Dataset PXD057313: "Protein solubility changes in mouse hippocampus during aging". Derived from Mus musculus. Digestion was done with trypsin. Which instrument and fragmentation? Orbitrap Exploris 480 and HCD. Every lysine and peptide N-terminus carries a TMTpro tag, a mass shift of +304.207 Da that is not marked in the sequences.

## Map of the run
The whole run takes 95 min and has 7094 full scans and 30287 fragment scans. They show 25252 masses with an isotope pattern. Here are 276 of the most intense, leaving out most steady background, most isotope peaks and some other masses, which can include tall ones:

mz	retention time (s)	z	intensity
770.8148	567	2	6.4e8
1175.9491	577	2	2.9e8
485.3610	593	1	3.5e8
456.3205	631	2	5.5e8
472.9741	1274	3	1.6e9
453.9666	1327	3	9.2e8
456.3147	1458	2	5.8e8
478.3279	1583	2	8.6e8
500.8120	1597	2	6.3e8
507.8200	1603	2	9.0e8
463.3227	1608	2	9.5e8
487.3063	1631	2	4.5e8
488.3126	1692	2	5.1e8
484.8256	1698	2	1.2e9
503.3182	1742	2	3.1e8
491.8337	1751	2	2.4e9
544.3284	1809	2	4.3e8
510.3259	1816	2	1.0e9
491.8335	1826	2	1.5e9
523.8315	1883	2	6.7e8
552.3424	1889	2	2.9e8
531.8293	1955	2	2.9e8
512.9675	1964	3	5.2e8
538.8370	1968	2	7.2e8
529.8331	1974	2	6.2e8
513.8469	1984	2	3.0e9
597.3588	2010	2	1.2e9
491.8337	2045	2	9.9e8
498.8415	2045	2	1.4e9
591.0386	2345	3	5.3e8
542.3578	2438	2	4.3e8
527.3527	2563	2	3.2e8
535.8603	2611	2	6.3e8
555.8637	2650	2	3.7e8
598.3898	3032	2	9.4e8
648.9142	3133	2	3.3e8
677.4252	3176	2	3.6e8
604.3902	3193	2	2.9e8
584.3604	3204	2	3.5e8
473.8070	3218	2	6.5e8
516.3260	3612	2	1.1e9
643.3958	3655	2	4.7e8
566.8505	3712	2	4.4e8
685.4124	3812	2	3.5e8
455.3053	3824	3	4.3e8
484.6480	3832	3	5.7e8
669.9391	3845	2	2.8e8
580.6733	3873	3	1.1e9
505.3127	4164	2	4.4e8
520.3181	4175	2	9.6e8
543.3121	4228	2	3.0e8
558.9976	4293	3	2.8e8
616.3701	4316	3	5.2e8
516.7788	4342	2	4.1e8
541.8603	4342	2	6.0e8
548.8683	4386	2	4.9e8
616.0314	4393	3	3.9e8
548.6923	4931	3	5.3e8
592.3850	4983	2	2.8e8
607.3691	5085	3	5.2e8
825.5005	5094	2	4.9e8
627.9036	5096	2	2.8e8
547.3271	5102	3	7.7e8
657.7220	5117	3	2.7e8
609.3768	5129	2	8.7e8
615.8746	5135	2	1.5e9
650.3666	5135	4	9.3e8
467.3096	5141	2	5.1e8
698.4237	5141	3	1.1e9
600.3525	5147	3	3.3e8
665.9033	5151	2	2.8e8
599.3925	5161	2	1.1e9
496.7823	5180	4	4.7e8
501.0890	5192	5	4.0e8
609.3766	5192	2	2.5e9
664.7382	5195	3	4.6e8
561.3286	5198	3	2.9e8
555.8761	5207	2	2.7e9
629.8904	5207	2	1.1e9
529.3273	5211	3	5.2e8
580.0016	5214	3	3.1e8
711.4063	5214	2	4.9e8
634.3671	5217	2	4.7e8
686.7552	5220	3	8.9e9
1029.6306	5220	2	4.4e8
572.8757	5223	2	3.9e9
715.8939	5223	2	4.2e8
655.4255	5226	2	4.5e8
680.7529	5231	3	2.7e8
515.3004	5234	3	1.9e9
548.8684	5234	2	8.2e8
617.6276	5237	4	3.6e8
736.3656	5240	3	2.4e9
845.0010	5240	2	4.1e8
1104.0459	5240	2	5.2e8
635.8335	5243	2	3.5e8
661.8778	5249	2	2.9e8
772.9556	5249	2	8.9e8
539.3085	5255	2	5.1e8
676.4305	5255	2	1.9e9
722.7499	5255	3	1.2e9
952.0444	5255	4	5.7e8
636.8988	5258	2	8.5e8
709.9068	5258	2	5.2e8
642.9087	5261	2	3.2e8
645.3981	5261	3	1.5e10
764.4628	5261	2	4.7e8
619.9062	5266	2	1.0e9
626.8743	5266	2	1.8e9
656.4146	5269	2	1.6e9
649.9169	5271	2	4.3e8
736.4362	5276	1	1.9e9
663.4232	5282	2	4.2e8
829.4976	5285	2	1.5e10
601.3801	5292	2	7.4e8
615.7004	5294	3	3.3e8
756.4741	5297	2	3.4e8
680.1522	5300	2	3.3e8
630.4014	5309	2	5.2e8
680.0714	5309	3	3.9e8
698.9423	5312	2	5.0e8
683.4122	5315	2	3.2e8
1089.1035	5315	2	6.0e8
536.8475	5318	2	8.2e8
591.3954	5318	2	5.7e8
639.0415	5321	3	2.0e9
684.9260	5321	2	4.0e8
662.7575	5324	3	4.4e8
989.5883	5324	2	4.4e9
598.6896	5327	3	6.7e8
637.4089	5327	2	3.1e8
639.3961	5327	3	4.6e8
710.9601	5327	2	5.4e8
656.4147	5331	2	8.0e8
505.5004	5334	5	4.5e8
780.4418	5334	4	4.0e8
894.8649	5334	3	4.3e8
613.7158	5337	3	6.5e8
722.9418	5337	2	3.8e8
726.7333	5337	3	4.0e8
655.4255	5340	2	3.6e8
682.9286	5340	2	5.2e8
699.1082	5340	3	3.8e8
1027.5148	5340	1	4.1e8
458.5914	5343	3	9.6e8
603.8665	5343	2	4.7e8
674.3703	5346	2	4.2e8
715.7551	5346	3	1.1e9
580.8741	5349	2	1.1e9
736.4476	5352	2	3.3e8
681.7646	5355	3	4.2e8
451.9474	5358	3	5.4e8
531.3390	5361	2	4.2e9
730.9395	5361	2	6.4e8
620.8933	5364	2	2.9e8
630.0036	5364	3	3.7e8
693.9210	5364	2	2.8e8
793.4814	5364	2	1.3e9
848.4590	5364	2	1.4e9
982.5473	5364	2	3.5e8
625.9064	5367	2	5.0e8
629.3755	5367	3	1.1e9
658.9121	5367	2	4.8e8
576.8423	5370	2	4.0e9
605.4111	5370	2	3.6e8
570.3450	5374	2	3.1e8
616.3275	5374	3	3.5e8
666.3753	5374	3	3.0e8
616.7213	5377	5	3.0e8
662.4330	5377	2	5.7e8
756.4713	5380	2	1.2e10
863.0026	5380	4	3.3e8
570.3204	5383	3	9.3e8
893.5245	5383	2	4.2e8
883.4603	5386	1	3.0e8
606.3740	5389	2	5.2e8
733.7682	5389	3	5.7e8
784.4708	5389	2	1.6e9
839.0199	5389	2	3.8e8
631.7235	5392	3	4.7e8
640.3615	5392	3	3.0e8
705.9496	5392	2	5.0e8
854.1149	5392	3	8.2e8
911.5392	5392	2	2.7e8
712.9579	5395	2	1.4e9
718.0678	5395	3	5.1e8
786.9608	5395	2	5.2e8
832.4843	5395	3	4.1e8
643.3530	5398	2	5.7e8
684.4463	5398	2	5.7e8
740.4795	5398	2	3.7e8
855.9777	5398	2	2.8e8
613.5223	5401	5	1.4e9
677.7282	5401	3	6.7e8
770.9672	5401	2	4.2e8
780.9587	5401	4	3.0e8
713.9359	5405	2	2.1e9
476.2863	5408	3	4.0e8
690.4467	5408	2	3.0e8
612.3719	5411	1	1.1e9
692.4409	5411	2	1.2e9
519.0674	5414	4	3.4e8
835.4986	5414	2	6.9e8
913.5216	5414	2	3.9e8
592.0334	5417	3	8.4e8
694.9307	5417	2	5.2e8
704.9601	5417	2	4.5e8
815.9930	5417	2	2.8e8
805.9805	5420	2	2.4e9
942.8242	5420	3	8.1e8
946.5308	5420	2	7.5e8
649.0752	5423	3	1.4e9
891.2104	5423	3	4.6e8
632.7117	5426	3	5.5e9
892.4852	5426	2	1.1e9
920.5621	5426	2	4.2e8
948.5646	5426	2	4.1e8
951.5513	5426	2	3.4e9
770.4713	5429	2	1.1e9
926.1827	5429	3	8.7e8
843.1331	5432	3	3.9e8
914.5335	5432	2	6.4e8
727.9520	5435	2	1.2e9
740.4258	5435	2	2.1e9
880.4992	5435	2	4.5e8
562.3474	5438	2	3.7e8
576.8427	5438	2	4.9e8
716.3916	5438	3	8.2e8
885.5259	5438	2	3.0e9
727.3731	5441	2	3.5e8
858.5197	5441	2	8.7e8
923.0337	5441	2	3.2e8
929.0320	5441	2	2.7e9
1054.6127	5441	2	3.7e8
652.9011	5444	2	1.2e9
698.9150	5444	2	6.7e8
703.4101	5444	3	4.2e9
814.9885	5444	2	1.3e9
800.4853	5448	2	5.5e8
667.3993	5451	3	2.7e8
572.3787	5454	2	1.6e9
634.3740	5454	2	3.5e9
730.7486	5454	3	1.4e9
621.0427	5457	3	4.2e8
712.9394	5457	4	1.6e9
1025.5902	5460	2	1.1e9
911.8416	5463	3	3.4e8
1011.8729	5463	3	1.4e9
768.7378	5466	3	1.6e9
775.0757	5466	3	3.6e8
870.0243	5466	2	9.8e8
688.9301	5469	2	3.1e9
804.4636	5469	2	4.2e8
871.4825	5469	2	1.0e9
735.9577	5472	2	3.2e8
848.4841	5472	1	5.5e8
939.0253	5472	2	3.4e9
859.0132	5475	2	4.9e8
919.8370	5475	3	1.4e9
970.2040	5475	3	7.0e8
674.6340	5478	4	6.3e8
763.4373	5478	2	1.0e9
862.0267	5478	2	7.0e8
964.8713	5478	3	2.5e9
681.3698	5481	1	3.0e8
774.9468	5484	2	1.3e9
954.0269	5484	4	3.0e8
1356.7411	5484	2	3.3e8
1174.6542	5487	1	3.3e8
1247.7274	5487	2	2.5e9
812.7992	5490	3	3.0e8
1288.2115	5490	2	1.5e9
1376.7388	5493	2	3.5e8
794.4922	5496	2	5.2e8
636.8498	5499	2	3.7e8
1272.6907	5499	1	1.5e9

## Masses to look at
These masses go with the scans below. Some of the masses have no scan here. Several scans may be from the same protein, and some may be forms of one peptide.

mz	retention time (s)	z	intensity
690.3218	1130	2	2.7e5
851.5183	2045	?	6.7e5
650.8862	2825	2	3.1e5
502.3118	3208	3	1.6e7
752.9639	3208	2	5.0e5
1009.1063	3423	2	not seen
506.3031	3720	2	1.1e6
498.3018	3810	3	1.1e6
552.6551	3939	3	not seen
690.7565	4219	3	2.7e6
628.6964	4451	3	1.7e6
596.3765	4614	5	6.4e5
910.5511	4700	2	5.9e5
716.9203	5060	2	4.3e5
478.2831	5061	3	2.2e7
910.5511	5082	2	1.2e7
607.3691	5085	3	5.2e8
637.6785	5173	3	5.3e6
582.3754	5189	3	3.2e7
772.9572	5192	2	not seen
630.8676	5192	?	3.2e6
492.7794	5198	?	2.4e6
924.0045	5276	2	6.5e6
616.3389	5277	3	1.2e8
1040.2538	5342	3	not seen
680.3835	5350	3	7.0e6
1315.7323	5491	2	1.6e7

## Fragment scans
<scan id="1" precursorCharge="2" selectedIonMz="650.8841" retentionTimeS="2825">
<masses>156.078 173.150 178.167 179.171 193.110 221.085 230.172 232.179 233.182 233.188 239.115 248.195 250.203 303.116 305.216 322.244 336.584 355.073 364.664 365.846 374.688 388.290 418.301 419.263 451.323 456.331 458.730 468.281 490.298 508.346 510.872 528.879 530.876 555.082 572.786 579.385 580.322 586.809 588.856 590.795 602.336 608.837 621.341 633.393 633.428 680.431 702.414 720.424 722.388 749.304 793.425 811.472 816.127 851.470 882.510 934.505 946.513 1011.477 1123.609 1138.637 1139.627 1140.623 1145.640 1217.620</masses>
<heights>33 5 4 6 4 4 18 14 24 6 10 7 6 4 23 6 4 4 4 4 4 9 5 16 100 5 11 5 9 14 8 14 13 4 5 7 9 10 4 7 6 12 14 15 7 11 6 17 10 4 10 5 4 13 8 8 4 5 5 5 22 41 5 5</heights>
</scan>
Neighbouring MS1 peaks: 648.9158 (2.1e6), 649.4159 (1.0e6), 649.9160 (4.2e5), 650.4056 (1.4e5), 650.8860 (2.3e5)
Assigned peaks:
  451.323 y1 +K
  508.346 y2 +G
  579.385 y3 +A
  680.431 y4 +T
  811.472 y5 +M
  882.510 y6 +A
  419.263 b1 +N
  490.298 b2 +A
  621.341 b3 +M
  722.388 b4 +T
  793.425 b5 +A
  305.216 intact tag
Plausible peptides:
1. NAMTAGK	confident
Source protein: NOC2 like nucleolar associated transcriptional repressor (Noc2l, J3QK52)

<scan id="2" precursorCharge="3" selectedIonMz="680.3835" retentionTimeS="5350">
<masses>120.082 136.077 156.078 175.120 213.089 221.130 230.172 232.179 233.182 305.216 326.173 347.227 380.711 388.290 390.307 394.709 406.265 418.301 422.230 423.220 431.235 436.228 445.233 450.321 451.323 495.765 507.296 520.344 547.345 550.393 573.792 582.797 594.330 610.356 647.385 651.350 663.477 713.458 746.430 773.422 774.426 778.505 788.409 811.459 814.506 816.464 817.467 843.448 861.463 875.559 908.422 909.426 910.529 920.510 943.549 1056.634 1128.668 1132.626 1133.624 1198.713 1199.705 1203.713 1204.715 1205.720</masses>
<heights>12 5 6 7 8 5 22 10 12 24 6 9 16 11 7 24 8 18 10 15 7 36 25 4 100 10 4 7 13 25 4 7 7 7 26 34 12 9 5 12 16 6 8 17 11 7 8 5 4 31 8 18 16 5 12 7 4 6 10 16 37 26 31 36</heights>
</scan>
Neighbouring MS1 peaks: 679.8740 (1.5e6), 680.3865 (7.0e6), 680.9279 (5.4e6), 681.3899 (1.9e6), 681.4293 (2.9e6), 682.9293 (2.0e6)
Assigned peaks:
  451.323 y1 +K
  550.393 y2 +V
  663.477 y3 +L
  778.505 y4 +D
  875.559 y5 +P
  507.296 b2 +MA
  594.330 b3 +S
  651.350 b4 +G
  788.409 b5 +H
  394.709 b5 2+
  445.233 b6 2+ +T
  582.797 b8 2+ +FQ
  436.228 b6-H2O 2+
  573.792 b8-H2O 2+
  326.173 internal-PDL
  120.082 F immonium
  305.216 intact tag
Plausible peptides:
1. MASGHTFQPDLVK	confident
Source protein: Acetoacetyl-CoA synthetase (Aacs, Q9D2R0)

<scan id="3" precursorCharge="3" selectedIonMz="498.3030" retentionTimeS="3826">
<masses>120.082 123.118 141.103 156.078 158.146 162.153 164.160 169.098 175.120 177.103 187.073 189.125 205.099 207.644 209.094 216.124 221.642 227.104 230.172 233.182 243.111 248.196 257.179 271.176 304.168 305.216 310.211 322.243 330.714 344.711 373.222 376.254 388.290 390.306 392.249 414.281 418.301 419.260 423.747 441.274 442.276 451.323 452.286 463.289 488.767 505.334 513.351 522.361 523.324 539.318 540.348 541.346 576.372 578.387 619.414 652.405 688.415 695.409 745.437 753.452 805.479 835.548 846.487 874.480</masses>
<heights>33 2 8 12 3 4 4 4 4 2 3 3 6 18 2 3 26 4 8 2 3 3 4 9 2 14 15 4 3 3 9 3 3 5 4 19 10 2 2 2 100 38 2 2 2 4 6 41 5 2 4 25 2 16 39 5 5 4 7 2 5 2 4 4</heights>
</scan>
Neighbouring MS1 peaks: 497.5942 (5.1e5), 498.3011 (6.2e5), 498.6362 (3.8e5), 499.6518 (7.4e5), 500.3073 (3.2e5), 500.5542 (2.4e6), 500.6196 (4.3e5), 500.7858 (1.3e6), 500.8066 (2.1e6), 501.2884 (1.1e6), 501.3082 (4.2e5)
Assigned peaks:
  451.323 y1 +K
  522.361 y2 +A
  619.414 y3 +P
  310.211 y3 2+
  505.334 y2-NH3
  120.082 F immonium
  305.216 intact tag
Plausible peptides:
1. RFHEPAK	tentative
2. HVFGQPAK as its M+1 isotope	doubtful
The evidence is split between these peptides.
Source protein: Ryanodine receptor 2 (Ryr2, E9Q401) (or a close relative), if the peptide is right

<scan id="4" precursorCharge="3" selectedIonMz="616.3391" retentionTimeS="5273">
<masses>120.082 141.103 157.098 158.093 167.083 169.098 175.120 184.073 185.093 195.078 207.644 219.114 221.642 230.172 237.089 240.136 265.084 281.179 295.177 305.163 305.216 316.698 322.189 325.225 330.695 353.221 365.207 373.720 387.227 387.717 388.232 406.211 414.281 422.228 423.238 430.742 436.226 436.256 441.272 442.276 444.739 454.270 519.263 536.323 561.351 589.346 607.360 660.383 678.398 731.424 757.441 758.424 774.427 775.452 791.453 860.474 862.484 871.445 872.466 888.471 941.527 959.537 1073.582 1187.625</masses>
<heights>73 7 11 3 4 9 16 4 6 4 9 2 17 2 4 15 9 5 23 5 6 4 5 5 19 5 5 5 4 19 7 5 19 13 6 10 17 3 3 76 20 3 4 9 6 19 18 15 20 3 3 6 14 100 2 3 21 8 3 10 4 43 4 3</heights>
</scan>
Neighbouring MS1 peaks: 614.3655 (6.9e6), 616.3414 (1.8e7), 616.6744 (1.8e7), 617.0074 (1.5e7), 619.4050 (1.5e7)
Assigned peaks:
  175.120 y1 +R
  322.189 y2 +F
  423.238 y3 +T
  536.323 y4 +L
  607.360 y5 +A
  678.398 y6 +A
  775.452 y7 +P
  388.232 y7 2+
  862.484 y8 +S
  959.537 y9 +P
  1073.582 y10 +N
  1187.625 y11 +N
  442.276 b1 +H
  221.642 b1 2+
  589.346 b2 +F
  295.177 b2 2+
  660.383 b3 +A
  330.695 b3 2+
  774.427 b4 +N
  387.717 b4 2+
  888.471 b5 +N
  444.739 b5 2+
  158.093 y1-NH3
  305.163 y2-NH3
  406.211 y3-NH3
  757.441 y7-H2O
  758.424 y7-NH3
  941.527 y9-H2O
  871.445 b5-NH3
  436.226 b5-NH3 2+
  414.281 a1
  561.351 a2
  860.474 a5
  141.103 internal-PA-CO
  157.098 internal-PS-CO
  167.083 internal-PS-H2O
  169.098 internal-PA
  185.093 internal-PS
  219.114 internal-FA
  240.136 internal-PAA
  353.221 internal-PAAL
  454.270 internal-PAALT
  120.082 F immonium
  305.216 intact tag
Plausible peptides:
1. HFANNPSPAALTFR	confident
Source protein: SH3-containing GRB2-like protein 3-interacting protein 1 (Sgip1, Q8VD37)

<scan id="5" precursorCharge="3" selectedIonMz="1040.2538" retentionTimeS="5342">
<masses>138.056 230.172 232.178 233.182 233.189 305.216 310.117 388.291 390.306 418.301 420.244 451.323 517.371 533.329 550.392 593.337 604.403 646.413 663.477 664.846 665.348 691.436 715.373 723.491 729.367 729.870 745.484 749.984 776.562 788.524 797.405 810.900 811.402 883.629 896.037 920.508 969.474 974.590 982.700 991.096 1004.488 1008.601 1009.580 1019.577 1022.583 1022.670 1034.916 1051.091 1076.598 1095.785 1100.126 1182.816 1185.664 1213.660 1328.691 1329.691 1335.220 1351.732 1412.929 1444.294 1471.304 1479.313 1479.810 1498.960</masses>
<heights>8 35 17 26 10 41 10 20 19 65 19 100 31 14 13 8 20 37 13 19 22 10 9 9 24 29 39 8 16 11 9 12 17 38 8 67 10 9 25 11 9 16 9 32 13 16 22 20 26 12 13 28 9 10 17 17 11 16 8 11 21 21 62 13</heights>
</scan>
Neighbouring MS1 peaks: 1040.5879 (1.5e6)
Assigned peaks:
  451.323 y1 +K
  883.629 y2 +K
  982.700 y3 +V
  1095.785 y4 +L
  1182.816 y5 +S
  1498.960 y8 +STQ
  749.984 y8 2+
  896.037 y10 2+ +EY
  1100.126 y14 2+
  418.301 b1 +I
  517.371 b2 +V
  604.403 b3 +S
  691.436 b4 +S
  920.508 b6 +ND
  1019.577 b7 +V
  1076.598 b8 +G
  1213.660 b9 +H
  1328.691 b10 +D
  664.846 b10 2+
  729.367 b11 2+ +E
  810.900 b12 2+ +Y
  390.306 a1
  1185.664 a9
  310.117 internal-GHD
  305.216 intact tag
  665.348 b10 2+ iso1
  729.870 b11 2+ iso1
  811.402 b12 2+ iso1
  1329.691 b10 iso1
Plausible peptides:
1. IVSSNDVGHDEYSTQSLVKK	confident
Source protein: Spectrin beta chain, non-erythrocytic 1 (Sptbn1, Q62261)

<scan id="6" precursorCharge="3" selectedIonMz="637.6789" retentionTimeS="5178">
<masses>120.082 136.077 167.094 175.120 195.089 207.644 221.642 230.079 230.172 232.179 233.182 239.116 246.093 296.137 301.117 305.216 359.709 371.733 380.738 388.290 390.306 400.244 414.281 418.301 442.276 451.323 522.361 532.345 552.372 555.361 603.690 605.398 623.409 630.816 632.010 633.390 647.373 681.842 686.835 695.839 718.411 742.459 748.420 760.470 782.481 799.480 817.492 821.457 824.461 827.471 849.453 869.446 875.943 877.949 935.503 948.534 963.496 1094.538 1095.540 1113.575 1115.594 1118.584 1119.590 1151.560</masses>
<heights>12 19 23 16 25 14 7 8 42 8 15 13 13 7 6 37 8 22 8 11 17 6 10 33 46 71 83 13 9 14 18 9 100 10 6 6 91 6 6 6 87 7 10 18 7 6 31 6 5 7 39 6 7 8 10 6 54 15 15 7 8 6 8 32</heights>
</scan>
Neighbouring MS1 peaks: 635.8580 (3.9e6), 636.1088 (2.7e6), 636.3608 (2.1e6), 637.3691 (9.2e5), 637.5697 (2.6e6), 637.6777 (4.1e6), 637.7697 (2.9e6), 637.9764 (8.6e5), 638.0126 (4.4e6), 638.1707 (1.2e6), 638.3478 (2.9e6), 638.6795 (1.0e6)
Assigned peaks:
  451.323 y1 +K
  522.361 y2 +A
  623.409 y3 +T
  760.470 y4 +H
  380.738 y4 2+
  817.492 y5 +G
  948.534 y6 +M
  418.301 b1 +I
  532.345 b2 +N
  647.373 b3 +D
  718.411 b4 +A
  849.453 b5 +M
  963.496 b6 +N
  1094.538 b7 +M
  1151.560 b8 +G
  605.398 y3-H2O
  742.459 y4-H2O
  371.733 y4-H2O 2+
  799.480 y5-H2O
  400.244 y5-H2O 2+
  390.306 a1
  821.457 a5
  935.503 a6
  632.010 parent-NH3 3+
  167.094 internal-GH-CO
  195.089 internal-GH
  230.079 internal-ND
  239.116 internal-HT
  246.093 internal-MN
  296.137 internal-GHT
  301.117 internal-NDA
  305.216 intact tag
  1095.540 b7 iso1
Plausible peptides:
1. INDAMNMGHTAK	confident
Source protein: Ubiquinone biosynthesis protein COQ9, mitochondrial (Coq9, Q8K1Z0)

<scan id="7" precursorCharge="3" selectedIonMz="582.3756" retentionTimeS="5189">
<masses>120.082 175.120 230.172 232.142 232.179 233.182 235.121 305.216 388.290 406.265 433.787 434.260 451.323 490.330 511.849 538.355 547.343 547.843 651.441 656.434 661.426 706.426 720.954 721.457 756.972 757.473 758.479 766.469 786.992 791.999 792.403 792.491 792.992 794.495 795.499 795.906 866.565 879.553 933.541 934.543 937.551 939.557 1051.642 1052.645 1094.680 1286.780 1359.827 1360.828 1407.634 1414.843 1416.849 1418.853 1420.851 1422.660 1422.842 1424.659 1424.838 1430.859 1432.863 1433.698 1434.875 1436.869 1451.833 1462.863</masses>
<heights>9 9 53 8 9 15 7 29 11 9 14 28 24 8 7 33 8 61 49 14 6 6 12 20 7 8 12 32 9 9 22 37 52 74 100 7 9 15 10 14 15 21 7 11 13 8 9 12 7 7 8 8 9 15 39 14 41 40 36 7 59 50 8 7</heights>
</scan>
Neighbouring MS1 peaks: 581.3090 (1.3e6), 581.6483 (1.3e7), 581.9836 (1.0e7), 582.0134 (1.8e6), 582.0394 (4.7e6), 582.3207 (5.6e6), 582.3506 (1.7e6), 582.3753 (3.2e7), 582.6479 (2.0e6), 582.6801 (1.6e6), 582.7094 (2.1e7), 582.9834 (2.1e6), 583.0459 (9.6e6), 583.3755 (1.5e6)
Assigned peaks:
  451.323 y1 +K
  538.355 y2 +S
  651.441 y3 +I
  766.469 y4 +D
  879.553 y5 +I
  656.434 y6 2+ +K
  434.260 b1 +E
  866.565 b2 +K
  433.787 b2 2+
  490.330 b3 2+ +I
  1094.680 b4 +D
  547.843 b4 2+
  406.265 a1
  661.426 internal-KID
  305.216 intact tag
Plausible peptides:
1. EKIDISK	confident
Source protein: Acetoacetyl-CoA synthetase (Aacs, Q9D2R0)

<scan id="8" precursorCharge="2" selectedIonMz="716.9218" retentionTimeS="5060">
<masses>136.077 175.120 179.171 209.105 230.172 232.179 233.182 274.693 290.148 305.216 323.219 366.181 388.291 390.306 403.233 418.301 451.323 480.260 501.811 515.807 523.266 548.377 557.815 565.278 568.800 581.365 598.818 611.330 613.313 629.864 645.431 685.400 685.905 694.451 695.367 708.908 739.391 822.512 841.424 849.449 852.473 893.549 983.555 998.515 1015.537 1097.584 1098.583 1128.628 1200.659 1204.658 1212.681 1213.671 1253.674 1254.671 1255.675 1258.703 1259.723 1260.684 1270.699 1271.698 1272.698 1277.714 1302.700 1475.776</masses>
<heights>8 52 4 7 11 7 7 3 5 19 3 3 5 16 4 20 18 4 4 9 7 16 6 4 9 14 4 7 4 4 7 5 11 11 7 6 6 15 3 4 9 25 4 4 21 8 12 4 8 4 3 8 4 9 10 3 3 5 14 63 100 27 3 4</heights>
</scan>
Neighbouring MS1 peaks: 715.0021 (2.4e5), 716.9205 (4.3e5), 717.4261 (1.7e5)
Assigned peaks:
  175.120 y1 +R
  290.148 y2 +D
  403.233 y3 +I
  611.330 y5 +AH
  739.391 y6 +Q
  852.473 y7 +I
  1015.537 y8 +Y
  418.301 b1 +I
  581.365 b2 +Y
  694.451 b3 +I
  822.512 b4 +Q
  893.549 b5 +A
  515.807 b6 2+ +H
  629.864 b8 2+ +ID
  523.266 y4-NH3
  998.515 y8-NH3
  390.306 a1
  366.181 internal-HID
  136.077 Y immonium
  305.216 intact tag
Plausible peptides:
1. IYIQAHIDR	confident
Source protein: Protein kinase C beta type (Prkcb, P68404)

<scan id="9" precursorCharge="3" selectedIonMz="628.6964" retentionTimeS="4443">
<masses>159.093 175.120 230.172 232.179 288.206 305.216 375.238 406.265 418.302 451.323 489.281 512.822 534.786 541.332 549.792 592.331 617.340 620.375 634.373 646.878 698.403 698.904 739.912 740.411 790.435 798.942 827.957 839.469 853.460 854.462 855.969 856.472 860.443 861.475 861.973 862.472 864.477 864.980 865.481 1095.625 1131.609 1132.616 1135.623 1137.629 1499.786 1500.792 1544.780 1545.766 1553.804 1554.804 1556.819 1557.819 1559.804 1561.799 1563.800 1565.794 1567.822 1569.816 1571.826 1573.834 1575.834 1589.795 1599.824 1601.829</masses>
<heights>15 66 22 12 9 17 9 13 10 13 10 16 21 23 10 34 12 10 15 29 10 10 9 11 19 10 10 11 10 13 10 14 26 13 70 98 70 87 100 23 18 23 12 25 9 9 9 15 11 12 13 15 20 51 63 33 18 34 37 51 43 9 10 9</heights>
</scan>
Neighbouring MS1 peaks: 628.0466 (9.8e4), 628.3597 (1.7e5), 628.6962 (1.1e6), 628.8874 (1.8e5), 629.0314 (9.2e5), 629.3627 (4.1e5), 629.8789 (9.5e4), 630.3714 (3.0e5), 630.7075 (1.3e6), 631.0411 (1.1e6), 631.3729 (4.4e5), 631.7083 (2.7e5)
Assigned peaks:
  175.120 y1 +R
  288.206 y2 +I
  375.238 y3 +S
  489.281 y4 +N
  617.340 y5 +Q
  860.443 y7 +GW
  646.878 y8 2+ +K
  739.912 y10 2+ +AD
  406.265 b1 +T
  592.331 b3 +AD
  512.822 b4 2+ +K
  541.332 b5 2+ +G
  634.373 b6 2+ +W
  698.403 b7 2+ +Q
  798.942 b9 2+ +NS
  159.093 W immonium
  305.216 intact tag
  698.904 b7 2+ iso1
  740.411 y10 2+ iso1
Plausible peptides:
1. TADKGWQNSIR	confident
Source protein: Forkhead box protein K1 (Foxk1, P42128) (or a close relative)

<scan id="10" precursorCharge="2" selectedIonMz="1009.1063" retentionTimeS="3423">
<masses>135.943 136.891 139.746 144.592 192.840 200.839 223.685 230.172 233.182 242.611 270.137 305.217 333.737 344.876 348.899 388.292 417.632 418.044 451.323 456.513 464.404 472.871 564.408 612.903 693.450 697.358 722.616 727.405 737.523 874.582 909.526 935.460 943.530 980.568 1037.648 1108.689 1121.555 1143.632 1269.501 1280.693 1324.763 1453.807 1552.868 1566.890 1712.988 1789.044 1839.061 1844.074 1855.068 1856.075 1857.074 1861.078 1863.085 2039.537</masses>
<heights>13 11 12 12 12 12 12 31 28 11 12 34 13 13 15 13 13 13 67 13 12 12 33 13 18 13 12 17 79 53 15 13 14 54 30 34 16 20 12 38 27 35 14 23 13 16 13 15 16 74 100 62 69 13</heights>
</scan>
Assigned peaks:
  451.323 y1 +K
  564.408 y2 +I
  693.450 y3 +E
  909.526 y5 +SE
  980.568 y6 +A
  1143.632 y7 +Y
  1280.693 y8 +H
  737.523 b1 +K
  874.582 b2 +H
  1037.648 b3 +Y
  1108.689 b4 +A
  1324.763 b6 +SE
  1453.807 b7 +E
  727.405 b7 2+
  1566.890 b8 +I
  305.217 intact tag
Plausible peptides:
1. KHYASEEIK	confident
Source protein: Spectrin beta chain, non-erythrocytic 1 (Sptbn1, Q62261)

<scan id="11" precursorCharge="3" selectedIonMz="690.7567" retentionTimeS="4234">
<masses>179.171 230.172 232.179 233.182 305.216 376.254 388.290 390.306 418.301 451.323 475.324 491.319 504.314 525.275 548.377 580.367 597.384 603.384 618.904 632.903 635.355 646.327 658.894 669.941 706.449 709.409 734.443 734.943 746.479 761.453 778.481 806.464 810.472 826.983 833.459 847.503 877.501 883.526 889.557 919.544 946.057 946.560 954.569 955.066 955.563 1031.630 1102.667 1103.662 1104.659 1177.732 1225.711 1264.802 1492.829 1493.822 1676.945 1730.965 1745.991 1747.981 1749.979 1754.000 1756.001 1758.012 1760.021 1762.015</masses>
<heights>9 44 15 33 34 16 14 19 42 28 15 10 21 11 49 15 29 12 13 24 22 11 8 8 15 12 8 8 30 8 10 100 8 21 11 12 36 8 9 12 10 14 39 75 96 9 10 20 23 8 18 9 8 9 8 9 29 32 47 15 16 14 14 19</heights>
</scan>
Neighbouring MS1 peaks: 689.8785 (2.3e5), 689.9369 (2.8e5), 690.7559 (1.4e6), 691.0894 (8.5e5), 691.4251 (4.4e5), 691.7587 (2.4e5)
Assigned peaks:
  451.323 y1 +K
  580.367 y2 +E
  709.409 y3 +E
  806.464 y4 +P
  877.501 y5 +A
  734.443 y8 2+ +GTK
  826.983 y10 2+ +GQ
  418.301 b1 +I
  475.324 b2 +G
  603.384 b3 +Q
  761.453 b5 +GT
  597.384 b6 2+ +K
  1264.802 b7 +A
  632.903 b7 2+
  810.472 b10 2+ +PEE
  390.306 a1
  305.216 intact tag
  734.943 y8 2+ iso1
Plausible peptides:
1. IGQGTKAPEEK	confident
Source protein: Protein kinase C beta type (Prkcb, P68404)

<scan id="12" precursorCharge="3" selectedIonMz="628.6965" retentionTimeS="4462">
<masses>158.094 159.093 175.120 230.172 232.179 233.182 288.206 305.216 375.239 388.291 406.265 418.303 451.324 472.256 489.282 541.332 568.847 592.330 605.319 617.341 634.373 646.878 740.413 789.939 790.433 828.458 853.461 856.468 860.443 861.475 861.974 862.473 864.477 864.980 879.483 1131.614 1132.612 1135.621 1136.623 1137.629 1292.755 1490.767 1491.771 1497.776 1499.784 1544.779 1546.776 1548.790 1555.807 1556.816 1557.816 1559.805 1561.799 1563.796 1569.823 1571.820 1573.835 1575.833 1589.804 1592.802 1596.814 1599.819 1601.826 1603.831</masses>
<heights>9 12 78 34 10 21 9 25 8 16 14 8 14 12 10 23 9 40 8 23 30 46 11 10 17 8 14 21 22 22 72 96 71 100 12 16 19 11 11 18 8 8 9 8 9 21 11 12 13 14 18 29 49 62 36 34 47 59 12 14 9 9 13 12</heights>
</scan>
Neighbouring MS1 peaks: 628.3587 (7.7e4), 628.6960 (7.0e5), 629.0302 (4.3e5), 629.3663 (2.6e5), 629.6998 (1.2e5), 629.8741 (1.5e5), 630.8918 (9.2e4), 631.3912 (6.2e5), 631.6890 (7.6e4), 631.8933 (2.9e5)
The same precursor as scan 9 and at about the same time. Recurring here: that scan's b6 2+, y1, y2, y3, y4, y5, y7 and y8 2+.
Assigned peaks:
  175.120 y1 +R
  288.206 y2 +I
  375.239 y3 +S
  489.282 y4 +N
  617.341 y5 +Q
  860.443 y7 +GW
  1292.755 y8 +K
  646.878 y8 2+
  406.265 b1 +T
  592.330 b3 +AD
  541.332 b5 2+ +KG
  634.373 b6 2+ +W
  158.094 y1-NH3
  472.256 y4-NH3
  789.939 b9-H2O 2+
  790.433 b9-NH3 2+
  159.093 W immonium
  305.216 intact tag
Plausible peptides:
1. TADKGWQNSIR	confident
Source protein: Forkhead box protein K1 (Foxk1, P42128) (or a close relative)

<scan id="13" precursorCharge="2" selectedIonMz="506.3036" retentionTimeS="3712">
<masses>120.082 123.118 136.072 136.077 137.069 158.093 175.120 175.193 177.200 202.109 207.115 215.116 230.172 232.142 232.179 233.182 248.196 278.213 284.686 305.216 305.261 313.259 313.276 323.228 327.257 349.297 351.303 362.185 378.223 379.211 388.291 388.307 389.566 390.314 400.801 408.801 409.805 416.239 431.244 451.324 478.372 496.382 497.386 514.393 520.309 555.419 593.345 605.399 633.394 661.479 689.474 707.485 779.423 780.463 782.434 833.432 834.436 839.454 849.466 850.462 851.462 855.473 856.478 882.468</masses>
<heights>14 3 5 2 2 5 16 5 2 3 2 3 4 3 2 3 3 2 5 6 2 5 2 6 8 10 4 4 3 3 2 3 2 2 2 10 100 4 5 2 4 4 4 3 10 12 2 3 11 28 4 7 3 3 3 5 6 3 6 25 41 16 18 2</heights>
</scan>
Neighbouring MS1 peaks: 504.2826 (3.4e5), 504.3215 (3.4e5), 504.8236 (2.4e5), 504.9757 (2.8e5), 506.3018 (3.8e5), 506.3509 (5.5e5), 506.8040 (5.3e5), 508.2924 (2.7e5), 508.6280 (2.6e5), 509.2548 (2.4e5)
Assigned peaks:
  175.120 y1 +R
  232.142 y2 +G
  379.211 y3 +F
  593.345 y5 +TL
  520.309 b3 +GGT
  633.394 b4 +L
  780.463 b5 +F
  158.093 y1-NH3
  215.116 y2-NH3
  362.185 y3-NH3
  605.399 a4
  120.082 F immonium
  305.216 intact tag
Plausible peptides:
1. GGTLFGR	fairly confident
Source protein: Germinal-center associated nuclear protein (Mcm3ap, Q9WUU9)

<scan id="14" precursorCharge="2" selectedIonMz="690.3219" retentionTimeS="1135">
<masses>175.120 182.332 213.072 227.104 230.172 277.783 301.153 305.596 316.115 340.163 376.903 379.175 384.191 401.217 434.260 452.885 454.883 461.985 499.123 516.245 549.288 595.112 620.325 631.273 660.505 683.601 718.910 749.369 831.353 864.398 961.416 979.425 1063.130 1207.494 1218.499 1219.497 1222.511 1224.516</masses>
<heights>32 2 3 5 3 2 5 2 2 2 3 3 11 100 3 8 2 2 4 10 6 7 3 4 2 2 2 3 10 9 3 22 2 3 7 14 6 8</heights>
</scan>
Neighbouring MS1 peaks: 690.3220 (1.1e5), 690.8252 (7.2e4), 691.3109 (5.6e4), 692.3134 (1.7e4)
Assigned peaks:
  175.120 y1 +R
  401.217 y3 +PE
  516.245 y4 +D
  631.273 y5 +D
  831.353 y7 +AE
  434.260 b1 +E
  549.288 b2 +D
  620.325 b3 +A
  749.369 b4 +E
  864.398 b5 +D
  979.425 b6 +D
  384.191 y3-NH3
  961.416 b6-H2O
  227.104 internal-PE
  316.115 internal-DAE
Plausible peptides:
1. EDAEDDPER	confident
Source protein: Nuclear pore complex protein Nup107 (Nup107, Q8BH74)

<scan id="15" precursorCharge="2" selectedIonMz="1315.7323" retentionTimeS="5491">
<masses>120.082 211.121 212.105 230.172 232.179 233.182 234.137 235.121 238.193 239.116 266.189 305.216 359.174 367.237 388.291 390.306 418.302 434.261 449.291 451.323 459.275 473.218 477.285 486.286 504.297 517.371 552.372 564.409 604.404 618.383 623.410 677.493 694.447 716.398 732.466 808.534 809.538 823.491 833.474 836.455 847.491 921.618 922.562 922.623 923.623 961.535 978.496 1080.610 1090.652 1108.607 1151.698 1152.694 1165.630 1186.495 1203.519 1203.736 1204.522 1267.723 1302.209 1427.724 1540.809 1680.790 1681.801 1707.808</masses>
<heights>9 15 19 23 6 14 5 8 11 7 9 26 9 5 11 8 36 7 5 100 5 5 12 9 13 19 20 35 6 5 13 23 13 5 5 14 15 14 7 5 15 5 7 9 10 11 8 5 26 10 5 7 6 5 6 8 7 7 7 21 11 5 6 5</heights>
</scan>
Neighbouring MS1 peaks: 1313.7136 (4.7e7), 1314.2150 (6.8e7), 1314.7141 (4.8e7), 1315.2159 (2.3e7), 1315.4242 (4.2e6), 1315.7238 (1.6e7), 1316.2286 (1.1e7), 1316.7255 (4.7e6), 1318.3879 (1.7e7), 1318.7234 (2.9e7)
Assigned peaks:
  451.323 y1 +K
  552.372 y2 +T
  623.410 y3 +A
  694.447 y4 +A
  823.491 y5 +E
  922.562 y6 +V
  1090.652 y8 +PA
  1203.736 y9 +L
  418.302 b1 +L
  517.371 b2 +V
  604.404 b3 +S
  732.466 b4 +Q
  847.491 b5 +D
  961.535 b6 +N
  1108.607 b7 +F
  1165.630 b8 +G
  1427.724 b10 +FD
  1540.809 b11 +L
  390.306 a1
  1080.610 a7
  120.082 F immonium
  305.216 intact tag
Plausible peptides:
1. LVSQDNFGFDLPAVEAATK	confident
Source protein: Spectrin beta chain, non-erythrocytic 1 (Sptbn1, Q62261)

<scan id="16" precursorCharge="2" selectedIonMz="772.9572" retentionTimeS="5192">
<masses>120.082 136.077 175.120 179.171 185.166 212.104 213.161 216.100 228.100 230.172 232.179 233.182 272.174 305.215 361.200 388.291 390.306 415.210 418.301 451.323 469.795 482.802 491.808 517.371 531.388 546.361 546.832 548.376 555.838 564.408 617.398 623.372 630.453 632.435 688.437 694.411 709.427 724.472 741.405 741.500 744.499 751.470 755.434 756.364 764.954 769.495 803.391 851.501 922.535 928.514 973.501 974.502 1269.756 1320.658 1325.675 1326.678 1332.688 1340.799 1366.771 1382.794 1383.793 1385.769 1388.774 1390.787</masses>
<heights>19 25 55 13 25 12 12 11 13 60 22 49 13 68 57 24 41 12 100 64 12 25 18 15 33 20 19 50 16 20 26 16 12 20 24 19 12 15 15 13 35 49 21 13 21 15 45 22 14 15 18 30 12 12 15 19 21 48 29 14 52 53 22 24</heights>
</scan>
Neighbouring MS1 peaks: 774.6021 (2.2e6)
Assigned peaks:
  451.323 y1 +K
  623.372 y3 +GD
  694.411 y4 +A
  928.514 y6 +AY
  418.301 b1 +L
  546.361 b2 +Q
  617.398 b3 +A
  688.437 b4 +A
  851.501 b5 +Y
  922.535 b6 +A
  390.306 a1
  136.077 Y immonium
  305.215 intact tag
Plausible peptides:
1. LQAAYAGDK	confident
Source protein: Spectrin beta chain, non-erythrocytic 1 (Sptbn1, Q62261)

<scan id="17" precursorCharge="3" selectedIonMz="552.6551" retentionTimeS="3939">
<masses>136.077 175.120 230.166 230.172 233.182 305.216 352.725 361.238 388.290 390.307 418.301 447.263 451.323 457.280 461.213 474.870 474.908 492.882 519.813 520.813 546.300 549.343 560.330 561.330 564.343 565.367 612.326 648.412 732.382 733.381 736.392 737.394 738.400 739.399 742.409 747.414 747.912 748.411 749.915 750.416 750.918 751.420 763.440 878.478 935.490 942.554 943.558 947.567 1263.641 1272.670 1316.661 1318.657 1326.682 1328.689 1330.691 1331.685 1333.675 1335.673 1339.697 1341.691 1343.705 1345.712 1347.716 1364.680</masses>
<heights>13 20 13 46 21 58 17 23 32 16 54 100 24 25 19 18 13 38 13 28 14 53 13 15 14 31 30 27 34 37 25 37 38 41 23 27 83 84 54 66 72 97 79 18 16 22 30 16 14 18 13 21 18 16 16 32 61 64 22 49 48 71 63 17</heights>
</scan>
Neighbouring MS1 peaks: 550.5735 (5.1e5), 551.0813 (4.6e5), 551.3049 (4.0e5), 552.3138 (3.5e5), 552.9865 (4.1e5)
Assigned peaks:
  451.323 y1 +K
  565.367 y2 +N
  361.238 y3 2+ +R
  447.263 y5 2+ +GD
  418.301 b1 +L
  549.343 b2 +M
  648.412 b3 +V
  763.440 b4 +D
  935.490 b6 +GD
  546.300 b7 2+ +R
  352.725 y3-NH3 2+
  390.307 a1
  305.216 intact tag
Plausible peptides:
1. LMVDGDRNK	confident
Source protein: Plastin-3 (Pls3, Q99K51)

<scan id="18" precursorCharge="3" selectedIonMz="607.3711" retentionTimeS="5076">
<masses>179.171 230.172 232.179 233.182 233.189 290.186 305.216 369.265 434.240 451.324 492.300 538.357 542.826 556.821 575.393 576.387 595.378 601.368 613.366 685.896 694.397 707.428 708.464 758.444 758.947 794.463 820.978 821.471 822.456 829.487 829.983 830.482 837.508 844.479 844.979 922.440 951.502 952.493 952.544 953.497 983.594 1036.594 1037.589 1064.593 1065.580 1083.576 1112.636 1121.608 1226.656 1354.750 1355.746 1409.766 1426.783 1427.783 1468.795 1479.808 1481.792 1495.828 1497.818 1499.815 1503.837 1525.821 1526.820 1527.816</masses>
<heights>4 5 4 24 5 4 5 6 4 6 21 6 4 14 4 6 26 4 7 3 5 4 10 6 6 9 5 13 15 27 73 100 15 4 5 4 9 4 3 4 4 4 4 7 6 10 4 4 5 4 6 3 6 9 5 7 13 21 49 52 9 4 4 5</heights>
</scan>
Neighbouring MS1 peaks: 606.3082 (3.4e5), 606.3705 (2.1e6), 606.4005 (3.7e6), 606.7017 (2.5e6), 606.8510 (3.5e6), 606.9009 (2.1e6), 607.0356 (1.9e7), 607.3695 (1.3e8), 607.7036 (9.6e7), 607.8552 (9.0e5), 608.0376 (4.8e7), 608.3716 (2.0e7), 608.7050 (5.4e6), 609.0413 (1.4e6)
Assigned peaks:
  451.324 y1 +K
  538.357 y2 +S
  595.378 y3 +G
  708.464 y4 +L
  837.508 y5 +E
  952.544 y6 +D
  1083.576 y7 +M
  369.265 b1 2+ +K
  983.594 b3 +MD
  492.300 b3 2+
  1112.636 b4 +E
  556.821 b4 2+
  613.366 b5 2+ +L
  601.368 parent-H2O 3+
  305.216 intact tag
Plausible peptides:
1. KMDELGSK	confident
Source protein: Claudin-11 (Cldn11, Q60771)

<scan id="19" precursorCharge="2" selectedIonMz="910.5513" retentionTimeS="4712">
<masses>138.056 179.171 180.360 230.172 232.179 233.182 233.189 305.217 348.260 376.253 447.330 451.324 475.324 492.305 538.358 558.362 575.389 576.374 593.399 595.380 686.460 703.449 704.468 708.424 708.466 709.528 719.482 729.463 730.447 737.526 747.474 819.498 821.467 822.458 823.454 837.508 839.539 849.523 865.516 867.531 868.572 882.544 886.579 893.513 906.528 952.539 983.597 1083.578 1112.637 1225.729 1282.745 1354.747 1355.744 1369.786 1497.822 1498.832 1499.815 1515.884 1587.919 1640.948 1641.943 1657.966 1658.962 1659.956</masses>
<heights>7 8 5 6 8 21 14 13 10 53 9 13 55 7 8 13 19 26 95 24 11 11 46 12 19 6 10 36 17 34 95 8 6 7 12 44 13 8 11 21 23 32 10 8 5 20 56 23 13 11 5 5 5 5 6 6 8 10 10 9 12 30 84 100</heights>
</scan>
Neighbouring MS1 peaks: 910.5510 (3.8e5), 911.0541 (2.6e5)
Same neutral mass as scan 18, at another charge, but 6 min earlier. Recurring here: scan 18's b4, y1, y2, y3, y4, y5, y6 and y7.
Assigned peaks:
  451.324 y1 +K
  538.358 y2 +S
  595.380 y3 +G
  708.466 y4 +L
  837.508 y5 +E
  952.539 y6 +D
  1083.578 y7 +M
  737.526 b1 +K
  868.572 b2 +M
  983.597 b3 +D
  1112.637 b4 +E
  1225.729 b5 +L
  1282.745 b6 +G
  1369.786 b7 +S
  819.498 y5-H2O
  709.528 a1
  305.217 intact tag
Plausible peptides:
1. KMDELGSK	confident
Source protein: Claudin-11 (Cldn11, Q60771)

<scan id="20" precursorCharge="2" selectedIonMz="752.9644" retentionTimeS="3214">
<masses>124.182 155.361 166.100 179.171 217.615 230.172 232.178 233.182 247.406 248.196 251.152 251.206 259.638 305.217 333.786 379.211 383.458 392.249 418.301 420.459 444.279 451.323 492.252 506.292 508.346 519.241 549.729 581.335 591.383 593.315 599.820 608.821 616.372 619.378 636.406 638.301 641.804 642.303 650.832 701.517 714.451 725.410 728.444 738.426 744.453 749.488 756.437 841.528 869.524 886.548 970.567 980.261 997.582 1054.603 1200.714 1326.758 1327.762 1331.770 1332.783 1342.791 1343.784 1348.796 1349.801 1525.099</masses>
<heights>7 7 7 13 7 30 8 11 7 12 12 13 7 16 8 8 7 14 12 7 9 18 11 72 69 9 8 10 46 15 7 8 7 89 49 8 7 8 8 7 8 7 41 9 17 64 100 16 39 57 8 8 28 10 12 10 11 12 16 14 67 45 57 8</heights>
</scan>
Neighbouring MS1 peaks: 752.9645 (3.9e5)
Assigned peaks:
  451.323 y1 +K
  508.346 y2 +G
  636.406 y3 +Q
  749.488 y4 +L
  886.548 y5 +H
  392.249 b1 +S
  506.292 b2 +N
  619.378 b3 +I
  756.437 b4 +H
  869.524 b5 +L
  997.582 b6 +Q
  1054.603 b7 +G
  738.426 b4-H2O
  591.383 a3
  728.444 a4
  841.528 a5
  744.453 parent-NH3 2+
  251.152 internal-IH
  379.211 internal-HLQ
  305.217 intact tag
Plausible peptides:
1. SNIHLQGK	confident
Source protein: Ryanodine receptor 2 (Ryr2, E9Q401)

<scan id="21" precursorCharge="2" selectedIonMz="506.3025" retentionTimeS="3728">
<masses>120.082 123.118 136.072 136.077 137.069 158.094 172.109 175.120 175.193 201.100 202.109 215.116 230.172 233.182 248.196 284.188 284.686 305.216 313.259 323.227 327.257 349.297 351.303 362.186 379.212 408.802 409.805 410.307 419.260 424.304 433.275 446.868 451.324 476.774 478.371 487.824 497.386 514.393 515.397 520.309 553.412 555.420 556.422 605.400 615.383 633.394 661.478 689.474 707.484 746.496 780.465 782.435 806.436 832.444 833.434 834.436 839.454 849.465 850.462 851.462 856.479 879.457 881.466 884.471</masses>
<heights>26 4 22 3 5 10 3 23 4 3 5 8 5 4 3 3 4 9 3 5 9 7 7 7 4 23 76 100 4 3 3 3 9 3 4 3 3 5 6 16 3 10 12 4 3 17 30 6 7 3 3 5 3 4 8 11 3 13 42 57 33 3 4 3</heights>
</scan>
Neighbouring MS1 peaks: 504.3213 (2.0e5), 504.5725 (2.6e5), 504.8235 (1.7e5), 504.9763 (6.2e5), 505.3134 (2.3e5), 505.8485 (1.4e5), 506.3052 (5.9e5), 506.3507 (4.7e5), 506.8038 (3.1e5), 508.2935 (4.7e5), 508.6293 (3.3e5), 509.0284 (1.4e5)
The same precursor as scan 13 and at about the same time. Shared peaks include that scan's b3, b4, b5, y1 and y3.
Assigned peaks:
  175.120 y1 +R
  379.212 y3 +FG
  419.260 b2 +GG
  520.309 b3 +T
  633.394 b4 +L
  780.465 b5 +F
  158.094 y1-NH3
  215.116 y2-NH3
  362.186 y3-NH3
  615.383 b4-H2O
  605.400 a4
  120.082 F immonium
  305.216 intact tag
Plausible peptides:
1. GGTLFGR	fairly confident
Source protein: Germinal-center associated nuclear protein (Mcm3ap, Q9WUU9)

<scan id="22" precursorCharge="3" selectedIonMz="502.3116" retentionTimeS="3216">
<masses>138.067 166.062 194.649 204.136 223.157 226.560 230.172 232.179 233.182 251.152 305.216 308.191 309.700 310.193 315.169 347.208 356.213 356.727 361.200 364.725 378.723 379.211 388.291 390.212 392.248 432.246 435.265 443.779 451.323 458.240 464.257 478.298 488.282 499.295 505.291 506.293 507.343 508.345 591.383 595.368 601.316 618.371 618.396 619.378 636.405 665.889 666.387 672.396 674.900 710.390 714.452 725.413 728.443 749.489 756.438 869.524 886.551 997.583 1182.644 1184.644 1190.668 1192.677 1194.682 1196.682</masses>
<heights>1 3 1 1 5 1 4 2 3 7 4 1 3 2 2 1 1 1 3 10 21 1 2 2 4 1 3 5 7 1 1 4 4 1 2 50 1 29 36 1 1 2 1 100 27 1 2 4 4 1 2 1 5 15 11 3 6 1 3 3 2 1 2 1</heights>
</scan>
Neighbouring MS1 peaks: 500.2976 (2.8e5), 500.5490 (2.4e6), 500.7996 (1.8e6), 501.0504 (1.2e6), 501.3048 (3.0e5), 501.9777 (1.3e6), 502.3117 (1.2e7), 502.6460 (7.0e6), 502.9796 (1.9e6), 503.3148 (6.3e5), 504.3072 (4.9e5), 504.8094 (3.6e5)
Same neutral mass as scan 20, in a different charge state and at about the same time. The peaks in common include scan 20's b4, b5, b6, y1, y2, y3, y4 and y5.
Assigned peaks:
  451.323 y1 +K
  508.345 y2 +G
  636.405 y3 +Q
  749.489 y4 +L
  886.551 y5 +H
  443.779 y5 2+
  392.248 b1 +S
  506.293 b2 +N
  619.378 b3 +I
  756.438 b4 +H
  378.723 b4 2+
  869.524 b5 +L
  435.265 b5 2+
  997.583 b6 +Q
  499.295 b6 2+
  618.396 y3-H2O
  310.193 y3-NH3 2+
  488.282 b2-H2O
  478.298 a2
  591.383 a3
  728.443 a4
  223.157 internal-IH-CO
  251.152 internal-IH
  379.211 internal-HLQ
  305.216 intact tag
Plausible peptides:
1. SNIHLQGK	confident
Source protein: Ryanodine receptor 2 (Ryr2, E9Q401)

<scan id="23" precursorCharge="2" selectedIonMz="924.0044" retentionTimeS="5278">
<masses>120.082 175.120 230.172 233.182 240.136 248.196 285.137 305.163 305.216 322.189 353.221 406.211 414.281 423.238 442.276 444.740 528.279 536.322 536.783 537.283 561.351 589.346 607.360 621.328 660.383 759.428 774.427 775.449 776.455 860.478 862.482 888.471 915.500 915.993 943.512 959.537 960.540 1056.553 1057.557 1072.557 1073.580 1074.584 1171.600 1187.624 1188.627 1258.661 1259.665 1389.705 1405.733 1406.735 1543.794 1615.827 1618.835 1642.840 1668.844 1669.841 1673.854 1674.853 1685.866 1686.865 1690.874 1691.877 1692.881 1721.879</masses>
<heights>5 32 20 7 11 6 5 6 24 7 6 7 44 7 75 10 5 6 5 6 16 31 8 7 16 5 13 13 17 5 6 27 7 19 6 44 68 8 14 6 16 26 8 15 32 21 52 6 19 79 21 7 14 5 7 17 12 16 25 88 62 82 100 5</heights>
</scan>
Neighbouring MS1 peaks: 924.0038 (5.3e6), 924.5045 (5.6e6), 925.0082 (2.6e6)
Same neutral mass as scan 4, at another charge and at about the same time. Shared peaks include that scan's y3, y4, y5, y7, y8, y9, y10 and y11.
Assigned peaks:
  175.120 y1 +R
  322.189 y2 +F
  423.238 y3 +T
  536.322 y4 +L
  607.360 y5 +A
  775.449 y7 +PA
  862.482 y8 +S
  959.537 y9 +P
  1073.580 y10 +N
  1187.624 y11 +N
  1258.661 y12 +A
  1405.733 y13 +F
  442.276 b1 +H
  589.346 b2 +F
  660.383 b3 +A
  774.427 b4 +N
  888.471 b5 +N
  1072.557 b7 +PS
  536.783 b7 2+
  305.163 y2-NH3
  406.211 y3-NH3
  1056.553 y10-NH3
  414.281 a1
  561.351 a2
  860.478 a5
  240.136 internal-PAA
  353.221 internal-PAAL
  120.082 F immonium
  305.216 intact tag
  537.283 b7 2+ iso1
Plausible peptides:
1. HFANNPSPAALTFR	confident
Source protein: SH3-containing GRB2-like protein 3-interacting protein 1 (Sgip1, Q8VD37)

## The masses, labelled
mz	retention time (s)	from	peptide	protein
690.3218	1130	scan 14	EDAEDDPER	Nup107
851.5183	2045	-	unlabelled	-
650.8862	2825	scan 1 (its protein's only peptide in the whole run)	NAMTAGK	Noc2l (rests on one peptide)
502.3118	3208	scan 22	SNIHLQGK	Ryr2
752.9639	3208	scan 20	SNIHLQGK	Ryr2
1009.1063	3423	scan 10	KHYASEEIK	Sptbn1
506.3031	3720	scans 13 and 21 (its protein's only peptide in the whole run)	GGTLFGR	Mcm3ap (rests on one peptide)
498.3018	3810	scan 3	RFHEPAK (only a guess)	Ryr2 (or a close relative), if the peptide is right
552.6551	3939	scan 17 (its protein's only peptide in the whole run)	LMVDGDRNK	Pls3 (rests on one peptide)
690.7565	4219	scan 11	IGQGTKAPEEK	Prkcb
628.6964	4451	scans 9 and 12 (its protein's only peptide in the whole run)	TADKGWQNSIR	Foxk1 (or a close relative) (rests on one peptide)
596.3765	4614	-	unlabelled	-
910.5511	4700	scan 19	KMDELGSK	Cldn11
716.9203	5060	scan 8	IYIQAHIDR	Prkcb
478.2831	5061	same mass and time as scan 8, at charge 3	IYIQAHIDR	Prkcb
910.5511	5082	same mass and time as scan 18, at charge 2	KMDELGSK	Cldn11
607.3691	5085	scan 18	KMDELGSK	Cldn11
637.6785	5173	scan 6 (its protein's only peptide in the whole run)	INDAMNMGHTAK	Coq9 (rests on one peptide)
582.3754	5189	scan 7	EKIDISK	Aacs
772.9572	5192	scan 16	LQAAYAGDK	Sptbn1
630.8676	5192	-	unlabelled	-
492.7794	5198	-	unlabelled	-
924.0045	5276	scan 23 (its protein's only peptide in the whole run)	HFANNPSPAALTFR	Sgip1 (rests on one peptide)
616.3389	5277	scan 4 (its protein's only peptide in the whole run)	HFANNPSPAALTFR	Sgip1 (rests on one peptide)
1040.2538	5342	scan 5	IVSSNDVGHDEYSTQSLVKK	Sptbn1
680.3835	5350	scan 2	MASGHTFQPDLVK	Aacs
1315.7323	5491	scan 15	LVSQDNFGFDLPAVEAATK	Sptbn1

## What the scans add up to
- Scans 2 and 7: 2 peptides of Acetoacetyl-CoA synthetase (Aacs, Q9D2R0). These scans cover residues 246-252 and 589-601 of its 672 residues.
- Scans 5, 10, 15 and 16: 4 peptides of Spectrin beta chain, non-erythrocytic 1 (Sptbn1, Q62261). These scans cover residues 444-462, 766-785, 1870-1878 and 1981-1989 of its 2363 residues.
- Scans 8 and 11: 2 peptides of Protein kinase C beta type (Prkcb, P68404). These scans cover residues 162-170 and 310-320 of its 671 residues.